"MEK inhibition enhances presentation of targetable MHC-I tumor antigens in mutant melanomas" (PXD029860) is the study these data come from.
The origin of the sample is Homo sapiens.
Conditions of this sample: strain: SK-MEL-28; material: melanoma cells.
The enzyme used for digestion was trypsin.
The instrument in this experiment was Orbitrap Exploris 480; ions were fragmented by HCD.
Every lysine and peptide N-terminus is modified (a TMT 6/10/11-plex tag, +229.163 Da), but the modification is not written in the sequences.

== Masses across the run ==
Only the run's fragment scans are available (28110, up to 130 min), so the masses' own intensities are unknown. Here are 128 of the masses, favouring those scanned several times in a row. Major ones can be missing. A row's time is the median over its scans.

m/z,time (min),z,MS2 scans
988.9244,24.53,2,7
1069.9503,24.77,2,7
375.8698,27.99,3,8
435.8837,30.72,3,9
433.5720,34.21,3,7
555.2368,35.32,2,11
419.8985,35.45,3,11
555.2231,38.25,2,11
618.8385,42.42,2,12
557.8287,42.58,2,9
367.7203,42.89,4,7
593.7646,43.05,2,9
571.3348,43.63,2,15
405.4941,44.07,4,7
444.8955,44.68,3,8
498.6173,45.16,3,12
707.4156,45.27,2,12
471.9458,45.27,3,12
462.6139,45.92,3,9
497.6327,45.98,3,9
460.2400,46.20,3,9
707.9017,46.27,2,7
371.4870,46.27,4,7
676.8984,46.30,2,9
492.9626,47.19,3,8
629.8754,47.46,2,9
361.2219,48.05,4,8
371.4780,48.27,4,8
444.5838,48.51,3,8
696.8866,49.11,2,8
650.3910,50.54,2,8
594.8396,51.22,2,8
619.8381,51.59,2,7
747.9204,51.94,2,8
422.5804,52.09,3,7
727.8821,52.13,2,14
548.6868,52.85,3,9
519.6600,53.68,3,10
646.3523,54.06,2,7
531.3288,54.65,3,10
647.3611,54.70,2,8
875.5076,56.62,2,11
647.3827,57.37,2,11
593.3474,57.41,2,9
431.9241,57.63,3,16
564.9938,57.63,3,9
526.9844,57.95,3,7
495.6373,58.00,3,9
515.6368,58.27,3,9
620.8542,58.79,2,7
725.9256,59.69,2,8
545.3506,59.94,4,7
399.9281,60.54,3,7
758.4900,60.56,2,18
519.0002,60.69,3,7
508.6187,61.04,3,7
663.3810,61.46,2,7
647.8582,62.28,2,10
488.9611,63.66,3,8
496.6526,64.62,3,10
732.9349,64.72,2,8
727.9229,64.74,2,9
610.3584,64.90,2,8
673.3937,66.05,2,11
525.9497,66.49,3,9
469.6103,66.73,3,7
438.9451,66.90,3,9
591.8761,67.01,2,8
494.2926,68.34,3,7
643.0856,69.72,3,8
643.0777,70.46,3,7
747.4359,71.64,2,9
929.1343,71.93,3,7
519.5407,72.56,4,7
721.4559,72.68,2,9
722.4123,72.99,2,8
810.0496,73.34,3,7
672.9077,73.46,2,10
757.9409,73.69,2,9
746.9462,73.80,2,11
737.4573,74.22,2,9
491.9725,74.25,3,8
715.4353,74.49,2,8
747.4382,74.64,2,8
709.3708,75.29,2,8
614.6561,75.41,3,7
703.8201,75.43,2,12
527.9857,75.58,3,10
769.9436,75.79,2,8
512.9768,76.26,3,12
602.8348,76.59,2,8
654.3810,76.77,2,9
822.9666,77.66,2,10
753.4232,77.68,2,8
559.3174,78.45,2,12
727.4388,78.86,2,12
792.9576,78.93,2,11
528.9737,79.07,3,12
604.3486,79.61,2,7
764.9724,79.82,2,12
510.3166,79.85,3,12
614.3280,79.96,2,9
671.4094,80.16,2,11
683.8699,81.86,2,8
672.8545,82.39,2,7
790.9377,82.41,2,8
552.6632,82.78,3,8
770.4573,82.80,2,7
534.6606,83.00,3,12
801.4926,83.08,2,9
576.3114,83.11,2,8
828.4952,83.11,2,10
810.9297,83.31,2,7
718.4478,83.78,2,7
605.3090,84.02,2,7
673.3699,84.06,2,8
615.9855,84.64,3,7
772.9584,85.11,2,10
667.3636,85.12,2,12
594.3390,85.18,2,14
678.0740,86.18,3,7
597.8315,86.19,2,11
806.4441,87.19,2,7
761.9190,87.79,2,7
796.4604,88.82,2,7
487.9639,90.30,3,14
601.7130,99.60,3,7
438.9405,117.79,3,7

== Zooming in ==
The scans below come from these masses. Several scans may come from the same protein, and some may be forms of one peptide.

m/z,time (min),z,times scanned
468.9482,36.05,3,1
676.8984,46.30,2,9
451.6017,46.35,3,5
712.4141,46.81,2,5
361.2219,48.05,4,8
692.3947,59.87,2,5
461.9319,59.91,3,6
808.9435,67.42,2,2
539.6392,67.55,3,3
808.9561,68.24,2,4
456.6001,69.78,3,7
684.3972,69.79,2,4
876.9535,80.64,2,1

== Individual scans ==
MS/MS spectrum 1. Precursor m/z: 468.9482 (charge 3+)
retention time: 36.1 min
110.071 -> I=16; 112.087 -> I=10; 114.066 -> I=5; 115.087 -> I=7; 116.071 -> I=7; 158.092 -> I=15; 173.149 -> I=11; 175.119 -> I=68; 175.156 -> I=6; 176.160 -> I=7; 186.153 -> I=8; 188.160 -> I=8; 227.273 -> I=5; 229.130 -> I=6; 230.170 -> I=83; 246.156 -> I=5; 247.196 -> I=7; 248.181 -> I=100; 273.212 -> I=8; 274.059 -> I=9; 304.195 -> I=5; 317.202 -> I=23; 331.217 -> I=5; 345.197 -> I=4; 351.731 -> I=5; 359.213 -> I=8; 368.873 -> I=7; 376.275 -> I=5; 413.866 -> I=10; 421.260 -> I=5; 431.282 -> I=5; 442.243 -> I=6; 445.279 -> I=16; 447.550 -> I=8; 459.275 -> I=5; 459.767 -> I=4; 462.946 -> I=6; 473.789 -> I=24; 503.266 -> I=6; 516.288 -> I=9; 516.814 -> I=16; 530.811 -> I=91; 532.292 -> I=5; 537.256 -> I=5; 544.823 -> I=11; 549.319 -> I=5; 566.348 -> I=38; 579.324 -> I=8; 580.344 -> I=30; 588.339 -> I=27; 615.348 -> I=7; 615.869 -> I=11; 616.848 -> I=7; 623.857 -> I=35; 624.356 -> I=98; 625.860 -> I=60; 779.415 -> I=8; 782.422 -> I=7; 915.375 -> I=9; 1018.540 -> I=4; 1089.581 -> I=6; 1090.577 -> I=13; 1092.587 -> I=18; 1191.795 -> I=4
Candidates, best first:
#1 SSQKGNVAR (confidence 0.90)
Peak labels: immonium R-NH3 at 112.087, y1-NH3 at 158.092, y1 at 175.119, y2-NH3 at 229.130, whole tag at 230.170, y2 at 246.156, b1 at 317.202, y4-NH3 at 442.243, b4^2 at 445.279, parent-H2O^3 at 462.946, b5^2 at 473.789, y5 at 516.288, b6^2 at 530.811, b3 at 532.292, y8^2 at 544.823, b7^2 at 580.344, b8^2 at 615.869

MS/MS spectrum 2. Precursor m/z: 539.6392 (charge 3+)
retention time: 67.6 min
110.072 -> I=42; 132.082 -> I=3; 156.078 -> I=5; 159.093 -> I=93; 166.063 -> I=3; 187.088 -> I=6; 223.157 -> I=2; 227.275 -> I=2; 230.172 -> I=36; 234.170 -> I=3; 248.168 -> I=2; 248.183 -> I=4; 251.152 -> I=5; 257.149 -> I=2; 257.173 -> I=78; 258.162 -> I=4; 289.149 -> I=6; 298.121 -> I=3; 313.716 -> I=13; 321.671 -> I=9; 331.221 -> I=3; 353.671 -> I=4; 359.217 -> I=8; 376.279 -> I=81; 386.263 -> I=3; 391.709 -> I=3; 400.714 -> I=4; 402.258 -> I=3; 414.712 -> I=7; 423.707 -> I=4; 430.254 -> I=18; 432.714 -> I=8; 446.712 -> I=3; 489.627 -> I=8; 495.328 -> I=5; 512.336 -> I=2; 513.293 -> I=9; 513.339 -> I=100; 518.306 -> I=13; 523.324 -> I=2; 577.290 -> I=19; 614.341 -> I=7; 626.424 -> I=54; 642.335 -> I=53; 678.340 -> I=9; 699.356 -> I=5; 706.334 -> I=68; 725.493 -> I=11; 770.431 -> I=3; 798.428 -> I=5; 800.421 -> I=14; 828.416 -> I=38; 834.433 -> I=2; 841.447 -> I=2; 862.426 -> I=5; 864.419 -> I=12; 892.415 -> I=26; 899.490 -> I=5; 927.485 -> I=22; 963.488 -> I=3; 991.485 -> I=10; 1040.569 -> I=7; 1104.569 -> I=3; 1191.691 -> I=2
Candidates, best first:
#1 EAM[+15.9949]EWVIHK (confidence 0.99)
Peak labels: immonium H at 110.072, immonium W at 159.093, IH-CO internal at 223.157, whole tag at 230.172, IH internal at 251.152, y2^2 at 257.173, y3^2 at 313.716, a1 at 331.221, b1 at 359.217, y1 at 376.279, a2 at 402.258, b2 at 430.254, y2-H2O at 495.328, b3-CH4SO at 513.293, y2 at 513.339, parent-CH4SO^3 at 518.306, b3 at 577.290, y3 at 626.424, b4-CH4SO at 642.335, a4 at 678.340, b4 at 706.334, y4 at 725.493, b5-CH4SO at 828.416, a5 at 864.419, b5 at 892.415, b6-CH4SO at 927.485, a6 at 963.488, b6 at 991.485, b7-CH4SO at 1040.569, b7 at 1104.569

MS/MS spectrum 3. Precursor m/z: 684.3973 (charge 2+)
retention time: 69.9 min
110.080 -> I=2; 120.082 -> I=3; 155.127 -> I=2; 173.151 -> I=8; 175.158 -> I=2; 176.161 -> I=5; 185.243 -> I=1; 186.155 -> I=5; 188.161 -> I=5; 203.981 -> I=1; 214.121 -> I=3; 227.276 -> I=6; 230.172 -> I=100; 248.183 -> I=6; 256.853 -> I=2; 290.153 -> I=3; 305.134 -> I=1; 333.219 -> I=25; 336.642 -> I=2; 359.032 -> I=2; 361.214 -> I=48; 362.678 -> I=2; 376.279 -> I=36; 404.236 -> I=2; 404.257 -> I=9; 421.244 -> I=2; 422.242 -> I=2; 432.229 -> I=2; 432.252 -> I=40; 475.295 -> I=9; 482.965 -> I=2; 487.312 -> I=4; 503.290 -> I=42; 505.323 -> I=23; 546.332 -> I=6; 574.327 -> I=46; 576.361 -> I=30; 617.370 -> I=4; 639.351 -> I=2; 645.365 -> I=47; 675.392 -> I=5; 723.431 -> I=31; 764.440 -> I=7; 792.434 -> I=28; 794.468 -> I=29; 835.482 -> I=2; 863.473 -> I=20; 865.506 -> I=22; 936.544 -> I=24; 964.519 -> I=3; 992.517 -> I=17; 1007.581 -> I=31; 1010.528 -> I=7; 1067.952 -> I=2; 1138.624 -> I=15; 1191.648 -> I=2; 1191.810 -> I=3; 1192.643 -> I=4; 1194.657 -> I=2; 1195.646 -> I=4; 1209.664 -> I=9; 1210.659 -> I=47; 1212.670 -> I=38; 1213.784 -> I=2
Candidates, best first:
#1 MAAAAFAEK (confidence 0.99)
Peak labels: immonium F at 120.082, AAA internal at 214.121, whole tag at 230.172, AAF internal at 290.153, a1 at 333.219, b1 at 361.214, y1 at 376.279, a2 at 404.257, b2 at 432.252, a3 at 475.295, y2-H2O at 487.312, b3 at 503.290, y2 at 505.323, a4 at 546.332, b4 at 574.327, y3 at 576.361, a5 at 617.370, b5 at 645.365, parent-H2O^2 at 675.392, y4 at 723.431, a6 at 764.440, b6 at 792.434, y5 at 794.468, a7 at 835.482, b7 at 863.473, y6 at 865.506, y7 at 936.544, a8 at 964.519, b8 at 992.517, y8 at 1007.581

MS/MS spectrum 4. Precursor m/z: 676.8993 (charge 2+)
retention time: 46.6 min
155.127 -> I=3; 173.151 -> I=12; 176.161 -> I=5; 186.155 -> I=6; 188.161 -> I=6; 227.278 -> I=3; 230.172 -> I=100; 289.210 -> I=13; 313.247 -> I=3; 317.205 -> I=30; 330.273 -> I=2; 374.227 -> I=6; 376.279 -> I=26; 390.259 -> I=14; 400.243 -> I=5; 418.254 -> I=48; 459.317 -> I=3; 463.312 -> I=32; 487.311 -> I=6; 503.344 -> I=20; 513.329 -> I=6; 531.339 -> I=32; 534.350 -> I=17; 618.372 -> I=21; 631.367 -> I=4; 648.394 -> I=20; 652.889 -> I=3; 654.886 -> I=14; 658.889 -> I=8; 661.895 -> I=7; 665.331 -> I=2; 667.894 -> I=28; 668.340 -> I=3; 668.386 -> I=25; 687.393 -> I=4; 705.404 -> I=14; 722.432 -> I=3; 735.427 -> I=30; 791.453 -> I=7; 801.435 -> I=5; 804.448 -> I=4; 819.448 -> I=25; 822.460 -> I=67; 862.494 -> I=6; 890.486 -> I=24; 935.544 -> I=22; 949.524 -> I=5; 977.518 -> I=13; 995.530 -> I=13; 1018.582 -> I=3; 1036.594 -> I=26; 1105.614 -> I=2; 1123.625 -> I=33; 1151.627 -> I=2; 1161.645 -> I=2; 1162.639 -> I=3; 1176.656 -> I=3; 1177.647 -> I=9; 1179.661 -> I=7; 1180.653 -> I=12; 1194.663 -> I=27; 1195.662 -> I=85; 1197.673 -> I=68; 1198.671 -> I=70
Candidates, best first:
#1 STISSNASK (confidence 0.99)
Peak labels: whole tag at 230.172, a1 at 289.210, b1 at 317.205, y1 at 376.279, a2 at 390.259, b2-H2O at 400.243, b2 at 418.254, y2 at 463.312, a3 at 503.344, b3-H2O at 513.329, b3 at 531.339, y3 at 534.350, b4 at 618.372, y4-NH3 at 631.367, y4 at 648.394, parent-H2O^2 at 667.894, parent-NH3^2 at 668.386, b5-H2O at 687.393, b5 at 705.404, y5 at 735.427, a6 at 791.453, b6-H2O at 801.435, y6-H2O at 804.448, b6 at 819.448, y6 at 822.460, a7 at 862.494, b7 at 890.486, y7 at 935.544, a8 at 949.524, b8 at 977.518, y8-H2O at 1018.582, y8 at 1036.594

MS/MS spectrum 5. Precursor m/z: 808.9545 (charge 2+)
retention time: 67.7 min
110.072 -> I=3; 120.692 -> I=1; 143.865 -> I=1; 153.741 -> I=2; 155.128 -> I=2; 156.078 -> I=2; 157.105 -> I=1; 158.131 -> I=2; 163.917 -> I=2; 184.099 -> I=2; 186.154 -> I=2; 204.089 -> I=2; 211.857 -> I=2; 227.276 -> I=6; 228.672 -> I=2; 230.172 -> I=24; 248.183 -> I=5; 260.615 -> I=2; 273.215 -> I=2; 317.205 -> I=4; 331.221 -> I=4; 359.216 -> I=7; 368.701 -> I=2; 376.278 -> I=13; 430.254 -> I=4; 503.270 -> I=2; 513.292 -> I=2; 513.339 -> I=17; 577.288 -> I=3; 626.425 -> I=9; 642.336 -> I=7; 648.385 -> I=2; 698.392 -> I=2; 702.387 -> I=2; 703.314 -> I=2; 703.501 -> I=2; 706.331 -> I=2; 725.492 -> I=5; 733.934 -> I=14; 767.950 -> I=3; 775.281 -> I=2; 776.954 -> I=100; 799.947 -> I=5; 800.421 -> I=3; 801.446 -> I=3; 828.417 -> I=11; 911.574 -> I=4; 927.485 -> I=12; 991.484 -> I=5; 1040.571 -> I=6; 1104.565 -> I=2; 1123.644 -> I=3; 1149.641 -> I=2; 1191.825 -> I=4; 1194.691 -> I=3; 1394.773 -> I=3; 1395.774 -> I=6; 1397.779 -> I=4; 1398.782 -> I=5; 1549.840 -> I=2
Same neutral mass as scan 2, in a different charge state and at about the same time. Shared peaks include scan 2's b3, b4, b6, b7, y1, y2, y3 and y4.
Candidates, best first:
#1 EAM[+15.9949]EWVIHK (confidence 0.99)
Peak labels: immonium H at 110.072, whole tag at 230.172, a1 at 331.221, b1 at 359.216, y1 at 376.278, b2 at 430.254, b3-CH4SO at 513.292, y2 at 513.339, b3 at 577.288, y3 at 626.425, b4-CH4SO at 642.336, b4 at 706.331, y4 at 725.492, parent-CH4SO^2 at 776.954, parent-H2O^2 at 799.947, b5-CH4SO at 828.417, y5 at 911.574, b6-CH4SO at 927.485, b6 at 991.484, b7-CH4SO at 1040.571, b7 at 1104.565, y8-CH4SO at 1194.691

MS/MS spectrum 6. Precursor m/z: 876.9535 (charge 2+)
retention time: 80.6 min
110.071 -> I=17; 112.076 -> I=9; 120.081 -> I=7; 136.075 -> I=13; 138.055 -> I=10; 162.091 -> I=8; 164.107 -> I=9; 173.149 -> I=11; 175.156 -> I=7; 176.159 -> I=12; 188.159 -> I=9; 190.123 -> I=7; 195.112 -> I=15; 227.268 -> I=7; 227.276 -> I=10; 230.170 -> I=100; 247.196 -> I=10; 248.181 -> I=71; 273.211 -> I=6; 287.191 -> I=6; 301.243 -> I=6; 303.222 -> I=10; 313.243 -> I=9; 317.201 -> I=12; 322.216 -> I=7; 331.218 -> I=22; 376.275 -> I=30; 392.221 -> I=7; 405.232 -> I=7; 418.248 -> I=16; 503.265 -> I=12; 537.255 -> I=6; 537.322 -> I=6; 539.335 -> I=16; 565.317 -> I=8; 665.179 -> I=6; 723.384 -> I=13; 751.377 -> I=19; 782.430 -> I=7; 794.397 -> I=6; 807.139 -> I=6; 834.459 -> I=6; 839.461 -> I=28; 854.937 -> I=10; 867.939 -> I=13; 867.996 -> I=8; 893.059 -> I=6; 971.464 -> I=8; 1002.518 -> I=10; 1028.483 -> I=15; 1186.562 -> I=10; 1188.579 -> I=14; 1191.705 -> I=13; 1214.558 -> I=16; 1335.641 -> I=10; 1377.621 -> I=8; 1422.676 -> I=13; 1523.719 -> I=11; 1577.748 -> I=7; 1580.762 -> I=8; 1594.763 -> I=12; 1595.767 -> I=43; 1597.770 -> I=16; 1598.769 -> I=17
Candidates, best first:
#1 TSFGEYGGWYK (confidence 0.99)
Peak labels: immonium F at 120.081, immonium Y at 136.075, whole tag at 230.170, a1 at 303.222, b1 at 331.218, y1 at 376.275, b2 at 418.248, a3 at 537.322, y2 at 539.335, b3 at 565.317, a5 at 723.384, b5 at 751.377, y4 at 782.430, y5 at 839.461, parent-H2O^2 at 867.939, b7 at 971.464, y6 at 1002.518, b8 at 1028.483, a9 at 1186.562, y8 at 1188.579, b9 at 1214.558, y9 at 1335.641, b10 at 1377.621, y10 at 1422.676

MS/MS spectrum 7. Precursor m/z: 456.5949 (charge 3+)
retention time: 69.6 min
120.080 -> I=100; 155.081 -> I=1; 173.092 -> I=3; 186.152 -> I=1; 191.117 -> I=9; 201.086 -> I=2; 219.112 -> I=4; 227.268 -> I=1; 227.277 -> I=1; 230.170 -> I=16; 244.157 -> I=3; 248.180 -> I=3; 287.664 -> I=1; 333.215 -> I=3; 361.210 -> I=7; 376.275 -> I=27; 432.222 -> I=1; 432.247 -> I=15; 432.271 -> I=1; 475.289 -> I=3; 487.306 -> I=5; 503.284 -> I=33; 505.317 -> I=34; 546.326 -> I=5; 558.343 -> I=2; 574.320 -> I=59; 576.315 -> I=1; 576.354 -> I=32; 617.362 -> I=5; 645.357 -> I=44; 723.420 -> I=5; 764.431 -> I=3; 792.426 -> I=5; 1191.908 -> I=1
Same neutral mass as scan 3, in a different charge state and at about the same time. The peaks in common include that scan's b3, b4, b5, b6, y1, y2, y3 and y4.
Candidates, best first:
#1 MAAAAFAEK (confidence 0.99)
Peak labels: immonium F at 120.080, AE-CO internal at 173.092, AF-CO internal at 191.117, AE internal at 201.086, AF internal at 219.112, whole tag at 230.170, y2-H2O^2 at 244.157, a1 at 333.215, b1 at 361.210, y1 at 376.275, b2 at 432.247, a3 at 475.289, y2-H2O at 487.306, b3 at 503.284, y2 at 505.317, a4 at 546.326, y3-H2O at 558.343, b4 at 574.320, y3 at 576.354, a5 at 617.362, b5 at 645.357, y4 at 723.420, a6 at 764.431, b6 at 792.426

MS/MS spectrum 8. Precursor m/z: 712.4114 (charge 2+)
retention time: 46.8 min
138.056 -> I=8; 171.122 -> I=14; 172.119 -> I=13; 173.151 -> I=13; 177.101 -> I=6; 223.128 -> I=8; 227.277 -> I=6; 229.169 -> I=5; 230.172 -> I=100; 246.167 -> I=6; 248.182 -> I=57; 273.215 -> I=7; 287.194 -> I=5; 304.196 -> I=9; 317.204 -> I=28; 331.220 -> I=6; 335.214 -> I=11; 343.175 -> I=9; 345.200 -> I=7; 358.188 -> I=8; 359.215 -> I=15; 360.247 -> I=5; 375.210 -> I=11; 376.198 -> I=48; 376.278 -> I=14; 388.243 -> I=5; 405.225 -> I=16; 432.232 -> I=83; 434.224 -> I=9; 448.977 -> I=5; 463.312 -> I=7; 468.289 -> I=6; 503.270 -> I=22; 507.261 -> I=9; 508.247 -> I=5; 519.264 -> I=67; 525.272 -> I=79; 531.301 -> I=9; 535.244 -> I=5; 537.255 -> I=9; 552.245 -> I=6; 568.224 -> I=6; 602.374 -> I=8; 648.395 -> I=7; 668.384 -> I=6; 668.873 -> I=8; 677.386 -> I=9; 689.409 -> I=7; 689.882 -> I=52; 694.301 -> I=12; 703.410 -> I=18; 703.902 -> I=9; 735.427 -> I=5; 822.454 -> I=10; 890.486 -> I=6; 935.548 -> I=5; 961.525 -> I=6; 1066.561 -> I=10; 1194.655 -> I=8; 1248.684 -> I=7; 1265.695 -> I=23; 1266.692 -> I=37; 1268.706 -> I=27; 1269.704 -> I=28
Against scan 4, the neutral mass is about 71.02 Da heavier. Shared peaks include scan 4's y1, y2, y4, y5, y6 and y7. Moved by the same mass: scan 4's b3 to 602.374 (b4 here), b4 to 689.409 (b5 here), b6 to 890.486 (b7 here), b7 to 961.525 (b8 here).
Candidates, best first:
#1 ASTISSNASK (confidence 0.85)
Peak labels: whole tag at 230.172, a1 at 273.215, y5-H2O^2 at 359.215, a2 at 360.247, y1 at 376.278, b2 at 388.243, y2 at 463.312, b4 at 602.374, y4 at 648.395, b5 at 689.409, parent-H2O^2 at 703.410, parent-NH3^2 at 703.902, y5 at 735.427, y6 at 822.454, b7 at 890.486, y7 at 935.548, b8 at 961.525

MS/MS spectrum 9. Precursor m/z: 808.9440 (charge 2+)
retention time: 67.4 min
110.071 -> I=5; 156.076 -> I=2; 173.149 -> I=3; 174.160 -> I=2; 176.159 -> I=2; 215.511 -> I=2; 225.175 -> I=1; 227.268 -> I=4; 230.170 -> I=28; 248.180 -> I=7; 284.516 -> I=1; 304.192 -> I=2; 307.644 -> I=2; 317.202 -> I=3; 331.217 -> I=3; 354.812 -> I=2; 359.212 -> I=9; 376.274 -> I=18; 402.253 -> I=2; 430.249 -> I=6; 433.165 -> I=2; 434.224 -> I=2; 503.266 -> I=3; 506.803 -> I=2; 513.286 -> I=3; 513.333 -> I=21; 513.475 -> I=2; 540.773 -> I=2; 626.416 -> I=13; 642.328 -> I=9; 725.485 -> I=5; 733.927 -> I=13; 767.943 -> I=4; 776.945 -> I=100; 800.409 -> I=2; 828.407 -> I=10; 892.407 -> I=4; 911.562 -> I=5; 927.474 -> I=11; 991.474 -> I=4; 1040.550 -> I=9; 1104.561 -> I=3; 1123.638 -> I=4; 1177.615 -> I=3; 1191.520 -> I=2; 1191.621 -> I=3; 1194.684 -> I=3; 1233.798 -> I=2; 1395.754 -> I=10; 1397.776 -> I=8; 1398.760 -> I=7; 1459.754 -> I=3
The same precursor as scan 5 and at about the same time. Recurring here: that scan's b2, b6, b7, y1, y2, y3, y4 and y5.
Candidates, best first:
#1 EAM[+15.9949]EWVIHK (confidence 0.99)
Peak labels: immonium H at 110.071, whole tag at 230.170, a1 at 331.217, b1 at 359.212, y1 at 376.274, a2 at 402.253, b2 at 430.249, b3-CH4SO at 513.286, y2 at 513.333, y3 at 626.416, b4-CH4SO at 642.328, y4 at 725.485, parent-CH4SO^2 at 776.945, b5-CH4SO at 828.407, b5 at 892.407, y5 at 911.562, b6-CH4SO at 927.474, b6 at 991.474, b7 at 1104.561, y7-CH4SO at 1123.638, b8-CH4SO at 1177.615, y8-CH4SO at 1194.684

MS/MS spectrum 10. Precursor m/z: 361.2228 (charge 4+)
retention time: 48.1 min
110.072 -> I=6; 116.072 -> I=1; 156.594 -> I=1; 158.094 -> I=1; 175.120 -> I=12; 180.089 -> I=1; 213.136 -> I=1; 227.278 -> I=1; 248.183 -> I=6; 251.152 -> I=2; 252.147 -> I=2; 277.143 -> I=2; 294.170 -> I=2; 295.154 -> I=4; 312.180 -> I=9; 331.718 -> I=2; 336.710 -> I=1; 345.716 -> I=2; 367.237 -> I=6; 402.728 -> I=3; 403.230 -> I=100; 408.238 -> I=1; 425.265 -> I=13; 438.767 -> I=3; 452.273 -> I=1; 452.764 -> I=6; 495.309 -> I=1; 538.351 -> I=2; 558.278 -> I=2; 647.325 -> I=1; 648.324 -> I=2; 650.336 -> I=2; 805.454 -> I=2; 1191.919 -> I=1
Candidates, best first:
#1 EIIGYVLIHR (confidence 0.60)
#2 EIIGYVLHIR (confidence 0.15)
The peaks leave doubt about the order of one residue pair.
Peak labels (top candidate): immonium H at 110.072, y2^2 at 156.594, y1-NH3 at 158.094, y1 at 175.120, y3^2 at 213.136, y2-H2O at 294.170, y2-NH3 at 295.154, y2 at 312.180, y3-NH3 at 408.238, y3 at 425.265, y4 at 538.351

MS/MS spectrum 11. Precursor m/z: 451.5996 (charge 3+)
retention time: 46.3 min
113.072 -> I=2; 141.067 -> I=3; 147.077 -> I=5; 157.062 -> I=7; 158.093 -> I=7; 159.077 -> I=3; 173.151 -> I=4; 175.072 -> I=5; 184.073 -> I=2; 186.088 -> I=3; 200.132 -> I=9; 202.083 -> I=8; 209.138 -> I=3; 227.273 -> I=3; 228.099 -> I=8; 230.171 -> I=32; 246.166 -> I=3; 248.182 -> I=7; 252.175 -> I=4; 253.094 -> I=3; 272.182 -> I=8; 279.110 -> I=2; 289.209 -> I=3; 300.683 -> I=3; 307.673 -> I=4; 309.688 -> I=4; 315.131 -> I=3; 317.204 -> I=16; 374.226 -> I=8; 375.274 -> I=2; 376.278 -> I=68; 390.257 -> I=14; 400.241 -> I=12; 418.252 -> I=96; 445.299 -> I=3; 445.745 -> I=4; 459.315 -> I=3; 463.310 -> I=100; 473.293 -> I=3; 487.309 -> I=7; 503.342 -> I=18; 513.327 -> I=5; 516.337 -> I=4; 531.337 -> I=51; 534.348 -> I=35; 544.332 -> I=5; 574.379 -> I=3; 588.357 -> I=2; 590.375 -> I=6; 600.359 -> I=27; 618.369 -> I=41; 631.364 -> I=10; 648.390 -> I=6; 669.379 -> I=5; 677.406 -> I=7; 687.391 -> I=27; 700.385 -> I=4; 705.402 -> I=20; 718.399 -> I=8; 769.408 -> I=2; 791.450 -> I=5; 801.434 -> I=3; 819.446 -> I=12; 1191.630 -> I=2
The same neutral mass as scan 4, at another charge and at about the same time. The peaks in common include that scan's b3, b4, b5, b6, y1, y2, y3 and y4.
Candidates, best first:
#1 STISSNASK (confidence 0.99)
Peak labels: AS-H2O internal at 141.067, SS-CO internal at 147.077, SS-H2O internal at 157.062, NA-CO internal at 158.093, AS internal at 159.077, SS internal at 175.072, SN-H2O internal at 184.073, NA internal at 186.088, SN internal at 202.083, whole tag at 230.171, a1 at 289.209, b1 at 317.204, y1 at 376.278, a2 at 390.257, b2-H2O at 400.241, b2 at 418.252, y2-H2O at 445.299, y2 at 463.310, a3 at 503.342, b3-H2O at 513.327, y3-H2O at 516.337, b3 at 531.337, y3 at 534.348, a4 at 590.375, b4-H2O at 600.359, b4 at 618.369, y4-NH3 at 631.364, y4 at 648.390, a5 at 677.406, b5-H2O at 687.391, b5 at 705.402, y5-NH3 at 718.399, a6 at 791.450, b6-H2O at 801.434, b6 at 819.446

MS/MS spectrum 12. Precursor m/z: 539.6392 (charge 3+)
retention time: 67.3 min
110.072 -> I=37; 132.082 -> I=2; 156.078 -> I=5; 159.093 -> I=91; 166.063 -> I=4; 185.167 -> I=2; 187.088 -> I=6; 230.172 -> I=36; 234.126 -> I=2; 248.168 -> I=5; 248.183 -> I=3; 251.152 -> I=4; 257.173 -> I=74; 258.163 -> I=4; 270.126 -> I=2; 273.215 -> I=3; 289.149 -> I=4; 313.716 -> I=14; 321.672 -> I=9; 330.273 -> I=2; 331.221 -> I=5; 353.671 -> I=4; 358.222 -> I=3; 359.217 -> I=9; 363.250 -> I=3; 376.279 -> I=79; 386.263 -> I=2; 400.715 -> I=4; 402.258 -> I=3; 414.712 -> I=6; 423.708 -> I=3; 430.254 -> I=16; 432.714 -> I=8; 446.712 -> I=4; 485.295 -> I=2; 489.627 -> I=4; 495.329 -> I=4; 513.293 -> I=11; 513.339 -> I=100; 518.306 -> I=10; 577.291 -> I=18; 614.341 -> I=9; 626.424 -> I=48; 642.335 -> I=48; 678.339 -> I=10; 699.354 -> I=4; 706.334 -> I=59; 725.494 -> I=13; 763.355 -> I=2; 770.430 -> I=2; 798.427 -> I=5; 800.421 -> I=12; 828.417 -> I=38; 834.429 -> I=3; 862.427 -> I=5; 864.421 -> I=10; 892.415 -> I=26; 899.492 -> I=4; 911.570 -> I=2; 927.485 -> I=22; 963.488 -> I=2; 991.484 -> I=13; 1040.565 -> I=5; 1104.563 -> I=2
Same precursor as scan 2 and at about the same time. Recurring here: scan 2's b6, b7, y1, y2, y2^2, y3, y3^2 and y4.
Candidates, best first:
#1 EAM[+15.9949]EWVIHK (confidence 0.99)
Peak labels: immonium H at 110.072, immonium W at 159.093, whole tag at 230.172, IH internal at 251.152, y2^2 at 257.173, y3^2 at 313.716, a1 at 331.221, b1 at 359.217, y4^2 at 363.250, y1 at 376.279, a2 at 402.258, b2 at 430.254, y2-H2O at 495.329, b3-CH4SO at 513.293, y2 at 513.339, parent-CH4SO^3 at 518.306, b3 at 577.291, y3 at 626.424, b4-CH4SO at 642.335, a4 at 678.339, b4 at 706.334, y4 at 725.494, b5-CH4SO at 828.417, a5 at 864.421, b5 at 892.415, y5 at 911.570, b6-CH4SO at 927.485, a6 at 963.488, b6 at 991.484, b7-CH4SO at 1040.565, b7 at 1104.563

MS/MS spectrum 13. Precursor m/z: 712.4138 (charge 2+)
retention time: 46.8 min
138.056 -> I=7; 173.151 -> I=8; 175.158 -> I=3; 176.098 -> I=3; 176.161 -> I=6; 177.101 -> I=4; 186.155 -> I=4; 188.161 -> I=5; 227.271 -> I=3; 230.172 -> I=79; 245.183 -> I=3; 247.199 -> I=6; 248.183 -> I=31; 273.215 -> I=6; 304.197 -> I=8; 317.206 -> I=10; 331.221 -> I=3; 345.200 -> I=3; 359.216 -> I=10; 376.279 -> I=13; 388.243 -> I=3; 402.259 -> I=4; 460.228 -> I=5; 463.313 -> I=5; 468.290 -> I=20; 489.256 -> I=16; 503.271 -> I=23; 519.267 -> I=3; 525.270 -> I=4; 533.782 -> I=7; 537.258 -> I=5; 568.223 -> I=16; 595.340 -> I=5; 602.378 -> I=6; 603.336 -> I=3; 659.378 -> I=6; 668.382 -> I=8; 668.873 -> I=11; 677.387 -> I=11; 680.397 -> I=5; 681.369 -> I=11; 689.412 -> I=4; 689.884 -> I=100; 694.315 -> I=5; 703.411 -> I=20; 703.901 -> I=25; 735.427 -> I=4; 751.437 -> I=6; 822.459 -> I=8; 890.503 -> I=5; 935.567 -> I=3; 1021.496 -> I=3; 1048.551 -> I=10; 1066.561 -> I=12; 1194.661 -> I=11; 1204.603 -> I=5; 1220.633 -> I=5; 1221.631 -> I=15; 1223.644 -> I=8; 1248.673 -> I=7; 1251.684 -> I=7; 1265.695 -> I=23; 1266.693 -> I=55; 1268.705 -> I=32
Same precursor as scan 8 and at about the same time. Shared peaks include that scan's b2, b4, b5, y1, y2, y5 and y6.
Candidates, best first:
#1 ASTISSNASK (confidence 0.60)
Peak labels: whole tag at 230.172, a1 at 273.215, y1 at 376.279, b2 at 388.243, y2 at 463.313, b4 at 602.378, b5 at 689.412, parent-H2O^2 at 703.411, parent-NH3^2 at 703.901, y5 at 735.427, y6 at 822.459, b9 at 1048.551

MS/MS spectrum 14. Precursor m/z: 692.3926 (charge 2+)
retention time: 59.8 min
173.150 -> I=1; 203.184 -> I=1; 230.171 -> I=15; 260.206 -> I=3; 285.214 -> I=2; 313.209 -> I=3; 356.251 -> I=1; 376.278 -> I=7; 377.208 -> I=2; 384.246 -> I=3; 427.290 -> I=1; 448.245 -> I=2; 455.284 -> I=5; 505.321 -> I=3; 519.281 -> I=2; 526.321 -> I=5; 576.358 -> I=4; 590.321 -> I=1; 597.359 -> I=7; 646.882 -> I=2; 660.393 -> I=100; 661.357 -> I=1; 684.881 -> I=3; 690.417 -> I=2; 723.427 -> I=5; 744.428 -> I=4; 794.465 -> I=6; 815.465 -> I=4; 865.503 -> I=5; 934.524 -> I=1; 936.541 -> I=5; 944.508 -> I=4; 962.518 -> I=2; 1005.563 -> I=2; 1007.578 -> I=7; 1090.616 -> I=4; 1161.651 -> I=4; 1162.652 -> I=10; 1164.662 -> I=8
Compared with scan 3, the neutral mass is about 15.99 Da heavier. Shared peaks include that scan's y1, y2, y3, y4, y5, y6, y7 and y8. Moved by the same mass: that scan's b1 to 377.208, b2 to 448.245, b3 to 519.281, b4 to 590.321, b5 to 661.357.
Candidates, best first:
#1 M[+15.9949]AAAAFAEK (confidence 0.99)
Peak labels: whole tag at 230.171, y1 at 376.278, b1 at 377.208, b2-CH4SO at 384.246, b2 at 448.245, b3-CH4SO at 455.284, y2 at 505.321, b3 at 519.281, b4-CH4SO at 526.321, y3 at 576.358, b4 at 590.321, b5-CH4SO at 597.359, parent-CH4SO^2 at 660.393, b5 at 661.357, y4 at 723.427, b6-CH4SO at 744.428, y5 at 794.465, b7-CH4SO at 815.465, y6 at 865.503, y7 at 936.541, b8-CH4SO at 944.508, y8 at 1007.578

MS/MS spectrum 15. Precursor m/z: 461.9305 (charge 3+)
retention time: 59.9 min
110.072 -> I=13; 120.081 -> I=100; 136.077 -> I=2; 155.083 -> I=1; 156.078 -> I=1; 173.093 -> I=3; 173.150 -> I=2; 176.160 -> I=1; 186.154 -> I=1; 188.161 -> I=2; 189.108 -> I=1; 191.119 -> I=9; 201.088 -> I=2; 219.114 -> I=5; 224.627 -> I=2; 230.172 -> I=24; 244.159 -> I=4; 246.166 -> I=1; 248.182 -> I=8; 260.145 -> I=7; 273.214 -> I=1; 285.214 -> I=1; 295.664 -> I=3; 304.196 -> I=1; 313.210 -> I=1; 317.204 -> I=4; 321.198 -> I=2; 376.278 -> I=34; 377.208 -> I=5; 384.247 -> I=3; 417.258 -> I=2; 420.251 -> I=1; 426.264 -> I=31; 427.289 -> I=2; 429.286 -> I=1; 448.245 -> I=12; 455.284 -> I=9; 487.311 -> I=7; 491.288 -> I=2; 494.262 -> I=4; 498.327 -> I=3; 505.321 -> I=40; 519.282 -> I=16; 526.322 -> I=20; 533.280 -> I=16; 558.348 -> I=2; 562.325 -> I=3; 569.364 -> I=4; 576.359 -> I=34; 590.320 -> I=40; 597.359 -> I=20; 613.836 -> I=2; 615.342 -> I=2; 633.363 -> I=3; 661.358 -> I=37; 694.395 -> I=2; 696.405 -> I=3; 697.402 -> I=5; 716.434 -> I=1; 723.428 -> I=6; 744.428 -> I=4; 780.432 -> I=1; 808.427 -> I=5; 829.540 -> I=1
Same neutral mass as scan 14, in a different charge state and at about the same time. The peaks in common include that scan's b2, b3, b4, b5, y1, y2, y3 and y4.
Candidates, best first:
#1 M[+15.9949]AAAAFAEK (confidence 0.99)
Peak labels: immonium F at 120.081, AE-CO internal at 173.093, AF-CO internal at 191.119, AE internal at 201.088, AF internal at 219.114, whole tag at 230.172, y2-H2O^2 at 244.159, y1 at 376.278, b1 at 377.208, b2-CH4SO at 384.247, a2 at 420.251, b2 at 448.245, b3-CH4SO at 455.284, y2-H2O at 487.311, a3 at 491.288, y2 at 505.321, b3 at 519.282, b4-CH4SO at 526.322, y3-H2O at 558.348, a4 at 562.325, y3 at 576.359, b4 at 590.320, b5-CH4SO at 597.359, a5 at 633.363, b5 at 661.358, y4 at 723.428, b6-CH4SO at 744.428, a6 at 780.432, b6 at 808.427

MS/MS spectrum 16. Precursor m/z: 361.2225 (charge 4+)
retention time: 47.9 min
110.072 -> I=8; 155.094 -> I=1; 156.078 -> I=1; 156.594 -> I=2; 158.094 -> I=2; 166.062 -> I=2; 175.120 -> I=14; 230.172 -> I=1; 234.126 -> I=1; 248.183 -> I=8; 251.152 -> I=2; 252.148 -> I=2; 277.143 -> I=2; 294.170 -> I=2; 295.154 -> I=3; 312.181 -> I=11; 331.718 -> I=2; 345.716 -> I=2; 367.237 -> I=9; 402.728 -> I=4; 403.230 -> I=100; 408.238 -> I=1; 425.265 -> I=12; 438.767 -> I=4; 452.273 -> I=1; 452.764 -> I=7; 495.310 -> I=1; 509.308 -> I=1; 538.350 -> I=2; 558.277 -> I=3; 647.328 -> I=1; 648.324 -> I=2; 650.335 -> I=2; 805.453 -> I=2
Candidates, best first:
#1 EIIGYVLHIR (confidence 0.55)
#2 EIIGYVLIHR (confidence 0.10)
The peaks leave doubt about the order of one residue pair.
Peak labels (top candidate): immonium H at 110.072, y1-NH3 at 158.094, y1 at 175.120, whole tag at 230.172, y3-NH3 at 408.238, y3 at 425.265, y4 at 538.350, b5 at 805.453

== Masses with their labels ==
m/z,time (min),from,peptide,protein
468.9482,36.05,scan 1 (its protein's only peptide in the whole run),SSQKGNVAR,C9orf85 (rests on one peptide)
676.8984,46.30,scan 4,STISSNASK,PRELID3B
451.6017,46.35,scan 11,STISSNASK,PRELID3B
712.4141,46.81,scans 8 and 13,ASTISSNASK,PRELID3B
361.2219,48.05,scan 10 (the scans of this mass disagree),EIIGYVLIHR (uncertain),-
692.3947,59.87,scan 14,M[+15.9949]AAAAFAEK,PRELID3B
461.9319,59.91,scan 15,M[+15.9949]AAAAFAEK,PRELID3B
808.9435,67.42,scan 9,EAM[+15.9949]EWVIHK,PRELID3B
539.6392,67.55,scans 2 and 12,EAM[+15.9949]EWVIHK,PRELID3B
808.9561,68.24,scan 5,EAM[+15.9949]EWVIHK,PRELID3B
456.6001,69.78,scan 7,MAAAAFAEK,PRELID3B
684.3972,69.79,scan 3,MAAAAFAEK,PRELID3B
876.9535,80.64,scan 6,TSFGEYGGWYK,KLC1

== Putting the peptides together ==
- Scans 2, 3, 4, 5, 7, 8, 9, 11, 12, 14 and 15: 4 peptides of PRELI domain containing protein 3B (PRELID3B, Q9Y3B1). These scans cover residues 146-155, 158-166 and 186-194 of its 194 residues. Scan 13 may belong here too.